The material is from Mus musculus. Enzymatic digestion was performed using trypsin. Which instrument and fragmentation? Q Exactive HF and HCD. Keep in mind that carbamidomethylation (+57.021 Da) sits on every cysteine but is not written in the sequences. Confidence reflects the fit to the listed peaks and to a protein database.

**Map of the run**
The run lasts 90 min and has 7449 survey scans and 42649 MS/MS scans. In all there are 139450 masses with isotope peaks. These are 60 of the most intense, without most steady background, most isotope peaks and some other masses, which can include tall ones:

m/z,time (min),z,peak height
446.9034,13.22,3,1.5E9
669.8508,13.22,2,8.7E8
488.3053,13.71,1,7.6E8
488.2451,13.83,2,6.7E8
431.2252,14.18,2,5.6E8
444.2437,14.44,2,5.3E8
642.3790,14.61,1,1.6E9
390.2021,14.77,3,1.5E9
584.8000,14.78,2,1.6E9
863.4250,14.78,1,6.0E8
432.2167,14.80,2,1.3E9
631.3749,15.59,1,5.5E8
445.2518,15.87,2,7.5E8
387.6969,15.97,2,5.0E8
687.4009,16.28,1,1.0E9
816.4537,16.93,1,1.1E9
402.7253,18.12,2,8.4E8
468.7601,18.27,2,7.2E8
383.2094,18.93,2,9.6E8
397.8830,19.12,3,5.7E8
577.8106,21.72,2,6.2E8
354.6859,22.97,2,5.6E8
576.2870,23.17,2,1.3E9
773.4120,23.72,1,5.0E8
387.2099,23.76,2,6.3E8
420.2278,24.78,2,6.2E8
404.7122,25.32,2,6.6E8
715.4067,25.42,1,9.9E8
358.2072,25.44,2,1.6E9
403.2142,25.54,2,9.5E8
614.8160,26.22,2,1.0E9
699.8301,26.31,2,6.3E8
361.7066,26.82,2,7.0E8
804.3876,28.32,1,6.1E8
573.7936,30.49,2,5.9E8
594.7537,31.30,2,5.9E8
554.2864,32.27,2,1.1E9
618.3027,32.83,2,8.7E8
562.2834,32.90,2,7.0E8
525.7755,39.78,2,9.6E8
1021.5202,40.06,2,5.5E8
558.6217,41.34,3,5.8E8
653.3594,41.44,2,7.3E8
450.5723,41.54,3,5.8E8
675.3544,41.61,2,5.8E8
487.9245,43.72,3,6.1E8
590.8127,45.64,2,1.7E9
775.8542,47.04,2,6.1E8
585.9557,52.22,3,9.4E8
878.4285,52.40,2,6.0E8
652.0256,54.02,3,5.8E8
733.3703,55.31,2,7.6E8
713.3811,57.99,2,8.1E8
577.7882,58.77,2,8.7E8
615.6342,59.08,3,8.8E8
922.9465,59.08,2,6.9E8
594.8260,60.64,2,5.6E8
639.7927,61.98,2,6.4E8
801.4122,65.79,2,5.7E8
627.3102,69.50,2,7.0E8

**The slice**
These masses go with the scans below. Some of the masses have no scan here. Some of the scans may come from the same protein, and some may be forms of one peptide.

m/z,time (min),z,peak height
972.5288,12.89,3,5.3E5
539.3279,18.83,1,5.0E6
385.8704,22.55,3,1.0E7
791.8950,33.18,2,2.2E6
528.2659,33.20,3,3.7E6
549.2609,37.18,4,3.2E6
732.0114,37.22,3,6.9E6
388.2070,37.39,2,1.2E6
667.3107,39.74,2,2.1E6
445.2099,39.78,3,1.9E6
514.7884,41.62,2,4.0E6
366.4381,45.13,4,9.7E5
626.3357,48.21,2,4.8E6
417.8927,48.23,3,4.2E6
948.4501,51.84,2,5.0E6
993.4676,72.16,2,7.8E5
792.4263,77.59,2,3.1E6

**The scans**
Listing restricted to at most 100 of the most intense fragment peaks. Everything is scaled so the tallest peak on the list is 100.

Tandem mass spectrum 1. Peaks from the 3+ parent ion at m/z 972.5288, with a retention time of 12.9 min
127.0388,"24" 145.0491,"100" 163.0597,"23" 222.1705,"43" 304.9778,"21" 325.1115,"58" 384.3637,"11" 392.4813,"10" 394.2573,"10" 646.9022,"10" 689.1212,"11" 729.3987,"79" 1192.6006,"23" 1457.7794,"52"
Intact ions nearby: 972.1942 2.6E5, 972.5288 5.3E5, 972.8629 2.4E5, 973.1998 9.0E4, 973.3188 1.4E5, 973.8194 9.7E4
Marked peaks: y6 729.3987 | b14 1457.7794
Peptide matches:
1. QDDSPPRPIIGPALPPGFIKSPQKNDK isolated at M+3 [uncertain]
Source protein: GPALPP motifs-containing protein 1 (Gpalpp1, Q69ZC8), if the peptide is right

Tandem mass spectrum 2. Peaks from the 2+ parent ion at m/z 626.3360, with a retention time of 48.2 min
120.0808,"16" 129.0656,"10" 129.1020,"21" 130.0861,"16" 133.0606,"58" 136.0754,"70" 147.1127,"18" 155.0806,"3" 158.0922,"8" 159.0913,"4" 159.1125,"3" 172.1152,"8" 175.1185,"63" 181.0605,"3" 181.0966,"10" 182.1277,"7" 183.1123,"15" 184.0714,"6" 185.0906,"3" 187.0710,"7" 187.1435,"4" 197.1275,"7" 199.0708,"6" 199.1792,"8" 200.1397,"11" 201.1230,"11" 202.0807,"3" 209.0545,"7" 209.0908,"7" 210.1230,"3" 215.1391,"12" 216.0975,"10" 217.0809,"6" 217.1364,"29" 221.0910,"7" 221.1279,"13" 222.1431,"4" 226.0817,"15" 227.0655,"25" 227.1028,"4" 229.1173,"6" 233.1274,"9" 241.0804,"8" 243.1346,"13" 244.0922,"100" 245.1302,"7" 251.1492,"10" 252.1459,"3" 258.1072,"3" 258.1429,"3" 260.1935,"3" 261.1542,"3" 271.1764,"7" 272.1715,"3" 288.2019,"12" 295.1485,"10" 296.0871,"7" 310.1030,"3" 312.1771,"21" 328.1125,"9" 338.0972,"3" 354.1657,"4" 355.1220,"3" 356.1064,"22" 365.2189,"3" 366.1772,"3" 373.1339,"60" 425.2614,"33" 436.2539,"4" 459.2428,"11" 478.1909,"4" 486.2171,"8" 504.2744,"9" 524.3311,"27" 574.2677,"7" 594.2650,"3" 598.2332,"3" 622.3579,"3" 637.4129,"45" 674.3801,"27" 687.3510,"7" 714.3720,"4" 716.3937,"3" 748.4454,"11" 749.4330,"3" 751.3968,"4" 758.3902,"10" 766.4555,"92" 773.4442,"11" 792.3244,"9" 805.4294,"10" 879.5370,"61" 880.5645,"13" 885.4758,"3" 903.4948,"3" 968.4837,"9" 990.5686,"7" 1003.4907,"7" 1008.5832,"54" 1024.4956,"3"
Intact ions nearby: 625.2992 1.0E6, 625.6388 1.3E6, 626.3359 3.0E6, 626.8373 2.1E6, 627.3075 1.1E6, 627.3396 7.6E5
Marked peaks: y1 175.1185 | y2 312.1771 | y3 425.2614 | y4 524.3311 | y5 637.4129 | y6 766.4555 | y7 879.5370 | y8 1008.5832 | b2 244.0922 | b3 373.1339 | b4 486.2171 | y1-NH3 158.0922 | y2-NH3 295.1485 | y6-H2O 748.4454 | y6-NH3 749.4330 | y8-H2O 990.5686 | b2-H2O 226.0817 | b2-NH3 227.0655 | b3-H2O 355.1220 | b3-NH3 356.1064 | b5-NH3 598.2332 | a2 216.0975 | EI-CO internal 215.1391 | EI internal 243.1346 | QE internal 258.1072
Peptide matches:
1. DQEIELVIHR [secure]
Source protein: Centrosomal protein of 131 kDa (Cep131, Q62036)
Probably mixed in: IHDNNESYQVGLSELR (3+), giving b2 251.1492 | y2 288.2019 | b3 366.1772 | y4 504.2744 | b5 594.2650 | y6 674.3801 | y7 773.4442

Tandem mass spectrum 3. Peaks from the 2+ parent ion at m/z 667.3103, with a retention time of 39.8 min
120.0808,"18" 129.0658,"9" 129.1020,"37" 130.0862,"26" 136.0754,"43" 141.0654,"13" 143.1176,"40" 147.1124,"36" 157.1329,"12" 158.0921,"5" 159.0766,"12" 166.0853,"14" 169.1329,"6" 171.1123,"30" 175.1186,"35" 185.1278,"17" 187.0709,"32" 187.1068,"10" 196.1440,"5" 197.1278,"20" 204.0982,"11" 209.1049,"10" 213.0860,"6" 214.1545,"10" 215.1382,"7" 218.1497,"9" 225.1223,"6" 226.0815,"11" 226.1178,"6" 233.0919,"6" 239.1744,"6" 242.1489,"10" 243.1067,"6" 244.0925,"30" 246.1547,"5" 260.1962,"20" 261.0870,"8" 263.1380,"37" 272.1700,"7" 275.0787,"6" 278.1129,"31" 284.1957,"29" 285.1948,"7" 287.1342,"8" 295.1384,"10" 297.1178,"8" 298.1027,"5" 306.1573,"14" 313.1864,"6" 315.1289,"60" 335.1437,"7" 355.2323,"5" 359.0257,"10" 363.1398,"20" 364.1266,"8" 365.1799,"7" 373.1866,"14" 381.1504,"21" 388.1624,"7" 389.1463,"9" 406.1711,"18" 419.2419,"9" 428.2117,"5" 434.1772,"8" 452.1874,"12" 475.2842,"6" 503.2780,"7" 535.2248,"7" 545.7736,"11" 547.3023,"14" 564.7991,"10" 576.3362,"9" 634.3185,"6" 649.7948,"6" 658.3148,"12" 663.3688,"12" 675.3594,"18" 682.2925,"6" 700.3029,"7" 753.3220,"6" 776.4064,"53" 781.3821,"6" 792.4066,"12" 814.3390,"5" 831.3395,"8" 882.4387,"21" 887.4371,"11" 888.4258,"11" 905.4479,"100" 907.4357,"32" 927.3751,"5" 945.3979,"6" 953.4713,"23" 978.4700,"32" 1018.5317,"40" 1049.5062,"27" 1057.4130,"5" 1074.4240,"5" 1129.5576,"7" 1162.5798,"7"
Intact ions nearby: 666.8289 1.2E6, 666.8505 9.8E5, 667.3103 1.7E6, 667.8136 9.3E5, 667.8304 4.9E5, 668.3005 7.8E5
Marked peaks: y1 147.1124 | y2 260.1962 | y4 503.2780 | y5 634.3185 | y6 781.3821 | y7 882.4387 | y8 953.4713 | y9++ 545.7736 | b2 244.0925 | b3 381.1504 | b4 452.1874 | b6 700.3029 | b7 831.3395 | b8 945.3979 | b9 1074.4240 | y1-H2O 129.1020 | y1-NH3 130.0862 | b2-H2O 226.0815 | b3-H2O 363.1398 | b3-NH3 364.1266 | b4-H2O 434.1772 | b5-H2O 535.2248 | b6-H2O 682.2925 | b8-H2O 927.3751 | b9-NH3 1057.4130 | prec-H2O++ 658.3148 | imm F 120.0808
Peptide matches:
1. ENHATFMNELK [secure]
Source protein: Integrator complex subunit 6 (Ints6, Q6PCM2) (or a close relative)
Probably mixed in: ADQIETQQLMR (2+), giving y1 175.1186 | b2 187.0709 | y2 306.1573 | b3 315.1289 | y3 419.2419 | b4 428.2117 | y4 547.3023 | y5 675.3594 | y6 776.4064 | y7 905.4479 | y8 1018.5317

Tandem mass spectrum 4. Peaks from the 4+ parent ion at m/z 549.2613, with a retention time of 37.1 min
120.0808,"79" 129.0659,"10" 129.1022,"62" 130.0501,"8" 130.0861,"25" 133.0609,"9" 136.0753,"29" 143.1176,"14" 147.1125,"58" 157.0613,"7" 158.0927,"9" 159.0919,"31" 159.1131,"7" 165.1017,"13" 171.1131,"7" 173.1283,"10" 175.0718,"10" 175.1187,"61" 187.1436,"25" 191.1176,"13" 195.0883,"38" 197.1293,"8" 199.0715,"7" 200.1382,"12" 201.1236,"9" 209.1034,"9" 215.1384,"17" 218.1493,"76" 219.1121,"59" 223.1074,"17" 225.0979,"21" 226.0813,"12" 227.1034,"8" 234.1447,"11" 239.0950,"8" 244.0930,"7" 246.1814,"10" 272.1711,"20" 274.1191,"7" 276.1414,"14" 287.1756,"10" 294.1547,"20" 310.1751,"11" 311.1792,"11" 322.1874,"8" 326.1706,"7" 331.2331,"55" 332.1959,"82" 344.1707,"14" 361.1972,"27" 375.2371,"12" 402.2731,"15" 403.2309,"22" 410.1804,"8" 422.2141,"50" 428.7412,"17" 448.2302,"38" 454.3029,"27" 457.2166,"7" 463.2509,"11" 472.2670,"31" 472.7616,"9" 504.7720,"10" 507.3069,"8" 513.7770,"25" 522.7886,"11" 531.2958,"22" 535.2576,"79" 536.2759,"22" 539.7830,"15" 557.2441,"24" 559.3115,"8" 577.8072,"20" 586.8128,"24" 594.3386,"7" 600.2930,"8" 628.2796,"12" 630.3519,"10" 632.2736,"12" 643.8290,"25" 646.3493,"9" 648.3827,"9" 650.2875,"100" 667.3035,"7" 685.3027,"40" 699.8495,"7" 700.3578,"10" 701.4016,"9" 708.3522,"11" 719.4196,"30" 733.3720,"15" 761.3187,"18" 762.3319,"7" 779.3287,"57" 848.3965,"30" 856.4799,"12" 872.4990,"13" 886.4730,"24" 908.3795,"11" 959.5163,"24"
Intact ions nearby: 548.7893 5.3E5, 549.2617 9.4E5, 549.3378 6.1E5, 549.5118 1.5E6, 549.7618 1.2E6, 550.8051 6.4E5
Marked peaks: y1 175.1187 | y2 361.1972 | y3 448.2302 | y4 535.2576 | y5 650.2875 | y6 779.3287 | y7 908.3795 | b2 195.0883 | b3 294.1547 | b4 422.2141 | b6 648.3827 | b7 719.4196 | b8 856.4799 | b8++ 428.7412 | b9++ 472.2670 | b10++ 522.7886 | b11++ 586.8128 | b12++ 643.8290 | b13++ 708.3522 | y1-NH3 158.0927 | y2-NH3 344.1707 | y5-H2O 632.2736 | y6-H2O 761.3187 | b3-H2O 276.1414 | b7-H2O 701.4016 | b9-H2O++ 463.2509 | b10-H2O++ 513.7770 | b11-H2O++ 577.8072 | b13-NH3++ 699.8495 | LAH internal 322.1874 | VQIL internal 454.3029 | imm W 159.0919
Peptide matches:
1. HGVQILAHSTQNEEDSSWR [secure]
Source protein: Synaptonemal complex central element protein 1 (Syce1, Q9D495)

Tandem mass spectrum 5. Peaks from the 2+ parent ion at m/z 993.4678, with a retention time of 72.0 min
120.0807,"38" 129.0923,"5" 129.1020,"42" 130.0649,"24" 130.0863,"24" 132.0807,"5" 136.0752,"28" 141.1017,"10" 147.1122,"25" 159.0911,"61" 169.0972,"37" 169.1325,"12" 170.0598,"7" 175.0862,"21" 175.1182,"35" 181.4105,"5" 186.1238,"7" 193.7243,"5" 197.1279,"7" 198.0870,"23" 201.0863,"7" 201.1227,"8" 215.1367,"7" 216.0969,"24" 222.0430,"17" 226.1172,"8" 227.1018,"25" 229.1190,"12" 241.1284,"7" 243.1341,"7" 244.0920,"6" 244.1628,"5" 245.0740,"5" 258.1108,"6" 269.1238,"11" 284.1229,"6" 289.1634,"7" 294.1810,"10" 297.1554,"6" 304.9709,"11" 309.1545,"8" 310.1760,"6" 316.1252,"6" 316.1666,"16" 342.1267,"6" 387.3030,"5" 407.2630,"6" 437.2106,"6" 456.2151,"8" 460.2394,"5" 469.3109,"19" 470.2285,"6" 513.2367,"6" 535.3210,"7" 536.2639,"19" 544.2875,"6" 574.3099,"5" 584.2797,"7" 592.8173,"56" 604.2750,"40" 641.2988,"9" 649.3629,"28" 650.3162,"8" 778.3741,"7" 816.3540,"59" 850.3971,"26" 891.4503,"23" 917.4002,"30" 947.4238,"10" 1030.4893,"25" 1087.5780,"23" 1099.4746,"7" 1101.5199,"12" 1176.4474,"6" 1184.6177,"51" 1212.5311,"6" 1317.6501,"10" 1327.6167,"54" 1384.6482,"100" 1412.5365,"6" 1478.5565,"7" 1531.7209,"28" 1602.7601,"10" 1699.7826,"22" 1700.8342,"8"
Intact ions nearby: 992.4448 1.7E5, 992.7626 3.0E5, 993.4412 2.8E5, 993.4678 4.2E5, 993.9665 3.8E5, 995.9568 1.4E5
Marked peaks: y1 175.1182 | y2 289.1634 | y4 604.2750 | y6 816.3540 | y7 917.4002 | y8 1030.4893 | y9 1101.5199 | y11 1327.6167 | y12 1384.6482 | y13 1531.7209 | y14 1602.7601 | y15 1699.7826 | y15++ 850.3971 | b3 216.0969 | b3-H2O 198.0870 | b4-H2O 269.1238 | b6-H2O 437.2106 | b7-H2O 584.2797 | b8-H2O 641.2988 | AP-CO internal 141.1017 | AP internal 169.0972 | LT-H2O internal 197.1279 | EA internal 201.0863 | LT internal 215.1367 | PE internal 227.1018 | EN internal 244.0920 | GPE internal 284.1229 | WE internal 316.1252 | imm F 120.0807 | imm W 159.0911
Peptide matches:
1. AGSAPAFGPEALTPDWENR [secure]
Source protein: Proteasome subunit beta type-6 (Psmb6, Q60692)

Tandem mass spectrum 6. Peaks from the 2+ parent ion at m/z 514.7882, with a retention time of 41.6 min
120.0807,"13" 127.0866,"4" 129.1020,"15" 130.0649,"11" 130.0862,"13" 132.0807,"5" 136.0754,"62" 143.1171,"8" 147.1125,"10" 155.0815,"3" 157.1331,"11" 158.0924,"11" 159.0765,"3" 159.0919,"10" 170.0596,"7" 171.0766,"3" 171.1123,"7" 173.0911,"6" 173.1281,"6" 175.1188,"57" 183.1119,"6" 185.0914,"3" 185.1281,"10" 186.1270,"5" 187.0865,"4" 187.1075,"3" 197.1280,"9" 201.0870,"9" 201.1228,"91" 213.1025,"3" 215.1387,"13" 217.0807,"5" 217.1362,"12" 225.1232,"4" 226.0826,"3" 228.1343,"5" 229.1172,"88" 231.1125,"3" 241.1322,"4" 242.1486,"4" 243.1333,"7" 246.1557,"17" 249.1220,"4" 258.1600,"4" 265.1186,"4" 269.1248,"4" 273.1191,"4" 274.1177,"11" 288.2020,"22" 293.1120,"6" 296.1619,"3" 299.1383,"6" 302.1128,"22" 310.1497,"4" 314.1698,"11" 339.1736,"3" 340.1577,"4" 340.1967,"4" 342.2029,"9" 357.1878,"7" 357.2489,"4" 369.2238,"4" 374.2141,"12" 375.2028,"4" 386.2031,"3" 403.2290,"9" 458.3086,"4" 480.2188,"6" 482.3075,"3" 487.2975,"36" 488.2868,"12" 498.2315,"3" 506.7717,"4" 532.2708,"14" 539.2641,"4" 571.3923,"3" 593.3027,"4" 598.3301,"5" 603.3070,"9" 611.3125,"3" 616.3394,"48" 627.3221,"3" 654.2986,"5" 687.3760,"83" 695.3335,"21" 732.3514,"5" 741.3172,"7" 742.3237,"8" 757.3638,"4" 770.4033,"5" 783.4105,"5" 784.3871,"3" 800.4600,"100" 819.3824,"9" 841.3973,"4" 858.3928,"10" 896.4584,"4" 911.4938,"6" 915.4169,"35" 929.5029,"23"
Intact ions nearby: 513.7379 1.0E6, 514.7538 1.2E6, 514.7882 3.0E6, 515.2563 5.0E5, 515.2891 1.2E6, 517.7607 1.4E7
Marked peaks: y1 175.1188 | y2 246.1557 | y3 374.2141 | y4 487.2975 | y5 616.3394 | y6 687.3760 | y7 800.4600 | y8 929.5029 | b2 229.1172 | b3 342.2029 | y1-NH3 158.0924 | y3-NH3 357.1878 | y5-H2O 598.3301 | y8-H2O 911.4938 | a2 201.1228 | LA-CO internal 157.1331 | LA internal 185.1281 | AE internal 201.0870 | EL-CO internal 215.1387 | EL-H2O internal 225.1232 | LQ internal 242.1486 | EL internal 243.1333 | ELA-H2O internal 296.1619 | ELA internal 314.1698
Peptide matches:
1. VELAELQAR [secure]
Source protein: Centrosomal protein of 131 kDa (Cep131, Q62036)
Probably mixed in: ATHSTLLSEDLEAR (3+), giving b2 173.0911 | b3 310.1497 | b5 498.2315 | y5 603.3070 | b6 611.3125 | y6 732.3514 | y7 819.3824

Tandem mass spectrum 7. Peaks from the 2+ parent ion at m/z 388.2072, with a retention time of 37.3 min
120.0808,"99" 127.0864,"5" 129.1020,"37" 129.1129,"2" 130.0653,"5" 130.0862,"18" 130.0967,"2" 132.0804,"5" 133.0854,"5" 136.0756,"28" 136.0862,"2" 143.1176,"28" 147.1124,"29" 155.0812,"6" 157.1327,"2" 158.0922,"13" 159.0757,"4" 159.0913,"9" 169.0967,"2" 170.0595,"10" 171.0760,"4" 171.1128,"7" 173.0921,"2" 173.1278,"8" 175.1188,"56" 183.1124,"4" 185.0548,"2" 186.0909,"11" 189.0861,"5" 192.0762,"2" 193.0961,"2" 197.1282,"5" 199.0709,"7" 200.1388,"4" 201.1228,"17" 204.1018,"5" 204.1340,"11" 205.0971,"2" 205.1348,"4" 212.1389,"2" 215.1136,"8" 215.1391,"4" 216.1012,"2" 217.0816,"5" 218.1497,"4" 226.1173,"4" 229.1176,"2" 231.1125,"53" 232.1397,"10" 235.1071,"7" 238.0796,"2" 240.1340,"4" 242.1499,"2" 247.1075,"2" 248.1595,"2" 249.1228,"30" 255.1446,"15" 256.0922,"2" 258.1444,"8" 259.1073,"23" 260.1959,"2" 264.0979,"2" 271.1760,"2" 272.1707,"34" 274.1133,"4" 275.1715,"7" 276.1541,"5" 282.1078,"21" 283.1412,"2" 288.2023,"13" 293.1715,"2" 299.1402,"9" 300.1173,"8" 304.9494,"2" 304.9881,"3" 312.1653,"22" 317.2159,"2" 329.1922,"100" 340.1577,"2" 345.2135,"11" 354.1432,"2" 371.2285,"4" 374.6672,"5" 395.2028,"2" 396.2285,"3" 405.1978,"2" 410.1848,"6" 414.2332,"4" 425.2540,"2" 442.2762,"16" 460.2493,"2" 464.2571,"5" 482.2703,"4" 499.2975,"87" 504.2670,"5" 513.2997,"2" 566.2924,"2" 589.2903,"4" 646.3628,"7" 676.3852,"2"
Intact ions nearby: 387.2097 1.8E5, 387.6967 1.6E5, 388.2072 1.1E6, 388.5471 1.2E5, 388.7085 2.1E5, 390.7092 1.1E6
Marked peaks: y1 175.1188 | y2 272.1707 | y3 329.1922 | y4 442.2762 | y5 499.2975 | y6 646.3628 | y1-NH3 158.0922 | y2-NH3 255.1446 | y3-NH3 312.1653 | y4-NH3 425.2540 | y5-NH3 482.2703 | b2-H2O 259.1073 | a2 249.1228 | GP-CO internal 127.0864 | GL-CO internal 143.1176 | GP internal 155.0812 | GL internal 171.1128 | FG internal 205.0971 | imm F 120.0808 | imm R 129.1129
Peptide matches:
1. EFGLGPR [secure]
Source protein: GPALPP motifs-containing protein 1 (Gpalpp1, Q69ZC8)

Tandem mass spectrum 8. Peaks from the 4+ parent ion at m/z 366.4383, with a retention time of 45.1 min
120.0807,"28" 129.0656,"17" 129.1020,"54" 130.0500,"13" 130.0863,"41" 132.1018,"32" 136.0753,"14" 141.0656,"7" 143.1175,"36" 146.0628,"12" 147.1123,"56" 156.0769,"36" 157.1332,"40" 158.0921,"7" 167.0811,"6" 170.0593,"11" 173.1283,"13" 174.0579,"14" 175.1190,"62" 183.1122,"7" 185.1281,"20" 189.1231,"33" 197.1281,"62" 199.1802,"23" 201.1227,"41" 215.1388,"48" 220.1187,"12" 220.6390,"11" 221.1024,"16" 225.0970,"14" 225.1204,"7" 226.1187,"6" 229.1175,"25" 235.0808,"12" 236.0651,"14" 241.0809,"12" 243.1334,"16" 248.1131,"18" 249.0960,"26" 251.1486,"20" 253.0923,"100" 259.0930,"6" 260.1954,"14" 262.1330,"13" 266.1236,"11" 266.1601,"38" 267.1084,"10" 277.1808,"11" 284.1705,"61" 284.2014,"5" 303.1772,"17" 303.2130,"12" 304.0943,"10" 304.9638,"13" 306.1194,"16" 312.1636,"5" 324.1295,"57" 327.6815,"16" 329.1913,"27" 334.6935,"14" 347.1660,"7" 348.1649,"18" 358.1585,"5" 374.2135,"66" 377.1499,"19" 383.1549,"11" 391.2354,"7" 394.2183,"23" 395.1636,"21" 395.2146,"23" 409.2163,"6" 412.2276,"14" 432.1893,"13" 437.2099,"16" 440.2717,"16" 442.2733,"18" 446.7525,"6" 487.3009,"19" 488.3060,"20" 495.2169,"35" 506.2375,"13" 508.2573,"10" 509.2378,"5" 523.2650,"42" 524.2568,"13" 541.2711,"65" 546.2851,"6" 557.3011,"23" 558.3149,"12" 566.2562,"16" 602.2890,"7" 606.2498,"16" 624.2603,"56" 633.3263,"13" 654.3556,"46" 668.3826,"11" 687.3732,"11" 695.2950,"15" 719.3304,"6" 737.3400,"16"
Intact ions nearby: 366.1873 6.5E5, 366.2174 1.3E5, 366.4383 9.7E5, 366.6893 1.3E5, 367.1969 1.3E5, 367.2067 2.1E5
Marked peaks: y1 147.1123 | y2 284.1705 | y3 412.2276 | y4 541.2711 | y5 654.3556 | y5++ 327.6815 | b3 324.1295 | b4 437.2099 | b5 566.2562 | b6 695.2950 | y1-H2O 129.1020 | y1-NH3 130.0863 | y2-H2O 266.1601 | y3-H2O 394.2183 | y4-H2O 523.2650 | y4-H2O++ 262.1330 | b3-H2O 306.1194 | a4 409.2163 | EQH internal 395.1636 | DHLE internal 495.2169 | HLEE internal 509.2378
Peptide matches:
1. ADHLEELLEQHK isolated at M+1 [secure]
Source protein: Centrosomal protein of 131 kDa (Cep131, Q62036)

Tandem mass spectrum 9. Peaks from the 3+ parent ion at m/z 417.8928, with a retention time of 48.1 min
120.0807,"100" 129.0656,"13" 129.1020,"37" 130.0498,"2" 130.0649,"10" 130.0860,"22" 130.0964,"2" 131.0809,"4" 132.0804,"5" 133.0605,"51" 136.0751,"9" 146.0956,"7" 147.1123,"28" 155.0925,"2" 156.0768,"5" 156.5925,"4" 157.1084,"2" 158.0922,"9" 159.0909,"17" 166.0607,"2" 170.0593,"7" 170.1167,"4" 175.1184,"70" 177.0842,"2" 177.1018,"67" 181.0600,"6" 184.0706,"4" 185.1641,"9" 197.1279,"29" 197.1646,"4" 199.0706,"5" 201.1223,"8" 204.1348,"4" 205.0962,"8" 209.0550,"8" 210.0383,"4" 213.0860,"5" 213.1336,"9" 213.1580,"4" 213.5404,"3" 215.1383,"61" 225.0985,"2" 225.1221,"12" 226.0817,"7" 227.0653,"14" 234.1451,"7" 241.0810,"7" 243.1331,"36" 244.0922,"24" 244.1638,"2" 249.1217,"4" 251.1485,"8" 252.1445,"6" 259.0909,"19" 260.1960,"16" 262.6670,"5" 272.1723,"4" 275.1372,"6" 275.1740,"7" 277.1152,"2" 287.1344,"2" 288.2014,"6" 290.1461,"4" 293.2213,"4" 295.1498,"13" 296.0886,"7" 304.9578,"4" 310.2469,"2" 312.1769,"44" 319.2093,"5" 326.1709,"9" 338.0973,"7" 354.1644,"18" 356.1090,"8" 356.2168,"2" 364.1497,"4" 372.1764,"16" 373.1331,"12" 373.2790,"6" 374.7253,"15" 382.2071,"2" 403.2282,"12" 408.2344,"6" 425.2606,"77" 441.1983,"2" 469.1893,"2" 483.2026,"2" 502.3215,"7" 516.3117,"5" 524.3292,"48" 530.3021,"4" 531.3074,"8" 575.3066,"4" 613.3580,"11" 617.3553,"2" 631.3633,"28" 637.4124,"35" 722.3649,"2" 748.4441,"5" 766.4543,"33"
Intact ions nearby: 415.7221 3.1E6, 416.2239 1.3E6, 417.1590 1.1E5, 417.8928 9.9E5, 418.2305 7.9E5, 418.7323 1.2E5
The same neutral mass as scan 2, at another charge and at about the same time. Recurring here: that scan's b2, b3, y1, y2, y3, y4, y5 and y6.
Marked peaks: y1 175.1184 | y2 312.1769 | y2++ 156.5925 | y3 425.2606 | y3++ 213.1336 | y4 524.3292 | y4++ 262.6670 | y5 637.4124 | y5++ 319.2093 | y6 766.4543 | b2 244.0922 | b3 373.1331 | y1-H2O 157.1084 | y1-NH3 158.0922 | y2-NH3 295.1498 | y3-NH3 408.2344 | y6-H2O 748.4441 | y6-H2O++ 374.7253 | b2-H2O 226.0817 | b2-NH3 227.0653 | b3-NH3 356.1090 | b4-NH3 469.1893 | EIE-H2O internal 354.1644 | IEL internal 356.2168 | EIE internal 372.1764
Peptide matches:
1. DQEIELVIHR [secure]
Source protein: Centrosomal protein of 131 kDa (Cep131, Q62036)

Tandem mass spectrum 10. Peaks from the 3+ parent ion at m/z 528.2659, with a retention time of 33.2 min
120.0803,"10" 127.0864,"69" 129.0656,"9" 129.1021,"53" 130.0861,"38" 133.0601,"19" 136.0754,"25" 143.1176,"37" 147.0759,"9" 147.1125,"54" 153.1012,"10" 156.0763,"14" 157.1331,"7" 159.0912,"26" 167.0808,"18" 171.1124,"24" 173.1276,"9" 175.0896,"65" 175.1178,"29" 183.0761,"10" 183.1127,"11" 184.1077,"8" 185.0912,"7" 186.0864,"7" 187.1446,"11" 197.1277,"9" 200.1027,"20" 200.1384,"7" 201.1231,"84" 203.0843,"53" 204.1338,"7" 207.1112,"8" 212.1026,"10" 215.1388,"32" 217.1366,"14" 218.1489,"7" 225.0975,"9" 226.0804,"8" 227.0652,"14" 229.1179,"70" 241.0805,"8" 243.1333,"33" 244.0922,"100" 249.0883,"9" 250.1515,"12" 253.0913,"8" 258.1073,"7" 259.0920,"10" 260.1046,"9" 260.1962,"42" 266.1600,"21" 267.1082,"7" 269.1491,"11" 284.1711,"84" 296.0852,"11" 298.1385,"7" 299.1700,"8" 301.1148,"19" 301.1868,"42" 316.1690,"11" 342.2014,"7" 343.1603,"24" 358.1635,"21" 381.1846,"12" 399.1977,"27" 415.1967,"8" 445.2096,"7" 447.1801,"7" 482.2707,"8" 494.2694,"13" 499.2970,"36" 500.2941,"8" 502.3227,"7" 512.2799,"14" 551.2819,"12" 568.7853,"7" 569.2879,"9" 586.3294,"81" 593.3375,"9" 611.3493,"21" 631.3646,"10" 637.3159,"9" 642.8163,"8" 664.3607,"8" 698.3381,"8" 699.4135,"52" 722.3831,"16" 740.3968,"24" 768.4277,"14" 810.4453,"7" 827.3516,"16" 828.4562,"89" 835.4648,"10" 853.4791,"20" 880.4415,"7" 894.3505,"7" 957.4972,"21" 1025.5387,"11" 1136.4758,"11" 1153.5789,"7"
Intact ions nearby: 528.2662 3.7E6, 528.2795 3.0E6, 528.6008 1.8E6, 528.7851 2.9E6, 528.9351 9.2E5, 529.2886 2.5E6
Marked peaks: y1 147.1125 | y2 260.1962 | y4 502.3227 | y5 631.3646 | y6 768.4277 | y9 1153.5789 | y10++ 642.8163 | b2 171.1124 | b3 299.1700 | y1-H2O 129.1021 | y1-NH3 130.0861 | y9-NH3++ 568.7853 | y11-NH3++ 698.3381 | b2-H2O 153.1012 | a2 143.1176 | y9-NH3++ isotope 569.2879
Peptide matches:
1. VAQMQEQHELEIK [probable]
Source protein: Centrosomal protein of 131 kDa (Cep131, Q62036)

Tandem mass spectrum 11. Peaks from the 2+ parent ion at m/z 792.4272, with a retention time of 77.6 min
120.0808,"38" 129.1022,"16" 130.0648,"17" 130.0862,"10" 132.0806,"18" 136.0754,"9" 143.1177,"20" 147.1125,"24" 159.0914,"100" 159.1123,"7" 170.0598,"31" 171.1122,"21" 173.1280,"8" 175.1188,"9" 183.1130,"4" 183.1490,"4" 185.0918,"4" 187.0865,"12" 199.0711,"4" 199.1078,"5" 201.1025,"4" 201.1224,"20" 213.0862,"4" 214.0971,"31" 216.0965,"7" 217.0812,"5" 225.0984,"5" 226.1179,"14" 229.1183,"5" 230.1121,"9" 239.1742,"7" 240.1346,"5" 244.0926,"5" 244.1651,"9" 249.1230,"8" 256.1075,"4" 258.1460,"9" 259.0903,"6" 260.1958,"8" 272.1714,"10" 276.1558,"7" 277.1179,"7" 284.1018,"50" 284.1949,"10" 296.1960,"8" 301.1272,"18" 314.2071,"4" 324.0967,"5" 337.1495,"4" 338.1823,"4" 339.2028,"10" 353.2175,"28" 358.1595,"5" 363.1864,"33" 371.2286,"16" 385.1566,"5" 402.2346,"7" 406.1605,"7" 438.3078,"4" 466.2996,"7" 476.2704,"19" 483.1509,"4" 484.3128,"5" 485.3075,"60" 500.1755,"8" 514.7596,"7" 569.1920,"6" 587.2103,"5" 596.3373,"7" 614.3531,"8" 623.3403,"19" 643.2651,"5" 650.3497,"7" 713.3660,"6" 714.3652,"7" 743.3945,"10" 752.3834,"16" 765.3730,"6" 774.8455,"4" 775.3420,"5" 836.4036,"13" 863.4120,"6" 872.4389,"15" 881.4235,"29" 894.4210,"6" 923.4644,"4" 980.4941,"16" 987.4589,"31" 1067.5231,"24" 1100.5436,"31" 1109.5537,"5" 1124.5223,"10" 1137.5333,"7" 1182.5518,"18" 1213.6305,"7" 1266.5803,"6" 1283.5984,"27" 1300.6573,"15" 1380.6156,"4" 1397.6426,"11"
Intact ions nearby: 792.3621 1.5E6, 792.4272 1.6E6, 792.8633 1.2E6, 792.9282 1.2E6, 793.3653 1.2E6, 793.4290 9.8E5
Marked peaks: y1 147.1125 | y2 260.1958 | y4 485.3075 | y5 614.3531 | y6 743.3945 | y7 872.4389 | y8 987.4589 | y9 1100.5436 | y10 1213.6305 | y11 1300.6573 | b2 171.1122 | b3 284.1949 | b4 371.2286 | b5 484.3128 | y1-H2O 129.1022 | y1-NH3 130.0862 | y5-H2O 596.3373 | b4-H2O 353.2175 | b5-H2O 466.2996 | a2 143.1177 | IIS-H2O internal 296.1960 | IIS internal 314.2071 | PQL internal 339.2028 | LDE internal 358.1595
Peptide matches:
1. GIISLLDEEEPQLK [secure]
Source protein: 26S proteasome non-ATPase regulatory subunit 1 (Psmd1, Q3TXS7)

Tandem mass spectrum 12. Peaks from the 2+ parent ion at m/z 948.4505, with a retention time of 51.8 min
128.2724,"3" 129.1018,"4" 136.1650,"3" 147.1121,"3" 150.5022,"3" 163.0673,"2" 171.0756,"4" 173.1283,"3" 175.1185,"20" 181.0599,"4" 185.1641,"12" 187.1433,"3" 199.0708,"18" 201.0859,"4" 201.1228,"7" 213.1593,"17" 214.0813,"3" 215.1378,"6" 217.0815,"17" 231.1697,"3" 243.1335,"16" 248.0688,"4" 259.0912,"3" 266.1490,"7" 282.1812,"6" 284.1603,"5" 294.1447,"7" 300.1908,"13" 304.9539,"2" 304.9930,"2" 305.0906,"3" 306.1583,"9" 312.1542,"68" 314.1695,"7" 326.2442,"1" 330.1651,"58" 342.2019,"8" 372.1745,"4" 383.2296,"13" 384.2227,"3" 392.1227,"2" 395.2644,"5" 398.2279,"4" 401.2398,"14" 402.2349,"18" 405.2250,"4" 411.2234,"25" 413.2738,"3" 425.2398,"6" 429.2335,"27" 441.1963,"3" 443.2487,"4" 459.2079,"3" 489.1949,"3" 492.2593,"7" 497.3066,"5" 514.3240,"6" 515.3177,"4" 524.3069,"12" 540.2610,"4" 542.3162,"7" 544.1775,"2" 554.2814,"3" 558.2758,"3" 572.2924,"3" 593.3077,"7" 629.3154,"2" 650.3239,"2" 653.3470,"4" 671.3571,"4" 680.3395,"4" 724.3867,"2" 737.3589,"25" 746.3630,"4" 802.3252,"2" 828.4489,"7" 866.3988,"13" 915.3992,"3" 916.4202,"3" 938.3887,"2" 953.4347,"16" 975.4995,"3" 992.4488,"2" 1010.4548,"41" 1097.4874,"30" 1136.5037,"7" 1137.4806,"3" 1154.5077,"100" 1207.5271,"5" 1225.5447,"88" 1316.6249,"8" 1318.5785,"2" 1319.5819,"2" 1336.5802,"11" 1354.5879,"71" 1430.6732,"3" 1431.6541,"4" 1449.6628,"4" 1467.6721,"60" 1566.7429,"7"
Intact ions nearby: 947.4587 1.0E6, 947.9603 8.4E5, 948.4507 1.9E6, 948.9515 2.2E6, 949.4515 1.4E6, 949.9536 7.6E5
Marked peaks: y1 175.1185 | y2 306.1583 | y3 405.2250 | y4 492.2593 | y5 593.3077 | y6 680.3395 | y7 737.3589 | y8 866.3988 | y9 953.4347 | y10 1010.4548 | y11 1097.4874 | y12 1154.5077 | y13 1225.5447 | y14 1354.5879 | y15 1467.6721 | y16 1566.7429 | b2 217.0815 | b3 330.1651 | b4 429.2335 | b5 542.3162 | b6 671.3571 | y10-H2O 992.4488 | y12-H2O 1136.5037 | y12-NH3 1137.4806 | y13-H2O 1207.5271 | y14-H2O 1336.5802 | y15-H2O 1449.6628 | b2-H2O 199.0708 | b3-H2O 312.1542 | b4-H2O 411.2234 | b5-H2O 524.3069 | b6-H2O 653.3470 | b7-H2O 724.3867 | a4 401.2398 | a5 514.3240 | SL-CO internal 173.1283 | LV-CO internal 185.1641 | EA internal 201.0859 | SL internal 201.1228 | LV internal 213.1593 | LE-CO internal 215.1378 | LE internal 243.1335 | SLV-H2O internal 282.1812 | SLV internal 300.1908 | LEA internal 314.1695 | LVL internal 326.2442 | VLE internal 342.2019 | SLVL internal 413.2738
Peptide matches:
1. ESLVLEAGSGSEGSTSVMR [secure]
Source protein: Centrosomal protein of 131 kDa (Cep131, Q62036)

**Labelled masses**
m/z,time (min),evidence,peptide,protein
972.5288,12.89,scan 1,QDDSPPRPIIGPALPPGFIKSPQKNDK isolated at M+3 (uncertain),"Gpalpp1, if the peptide is right"
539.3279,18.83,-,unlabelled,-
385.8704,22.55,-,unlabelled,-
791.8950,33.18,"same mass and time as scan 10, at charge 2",VAQMQEQHELEIK,Cep131
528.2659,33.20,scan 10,VAQMQEQHELEIK,Cep131
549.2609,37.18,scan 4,HGVQILAHSTQNEEDSSWR,Syce1
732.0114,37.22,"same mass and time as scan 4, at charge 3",HGVQILAHSTQNEEDSSWR,Syce1
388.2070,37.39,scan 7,EFGLGPR,Gpalpp1
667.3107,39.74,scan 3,ENHATFMNELK,Ints6 (or a close relative)
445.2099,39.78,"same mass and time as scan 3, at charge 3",ENHATFMNELK,Ints6 (or a close relative)
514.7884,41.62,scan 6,VELAELQAR,Cep131
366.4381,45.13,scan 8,ADHLEELLEQHK isolated at M+1,Cep131
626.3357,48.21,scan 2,DQEIELVIHR,Cep131
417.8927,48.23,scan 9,DQEIELVIHR,Cep131
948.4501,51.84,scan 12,ESLVLEAGSGSEGSTSVMR,Cep131
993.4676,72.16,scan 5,AGSAPAFGPEALTPDWENR,Psmb6
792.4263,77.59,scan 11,GIISLLDEEEPQLK,Psmd1

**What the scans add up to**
- Scans 2, 6, 8, 9, 10 and 12: 5 peptides of Centrosomal protein of 131 kDa (Cep131, Q62036). These scans cover residues 534-552, 643-655, 874-883, 997-1005 and 1042-1053 of its 1060 residues.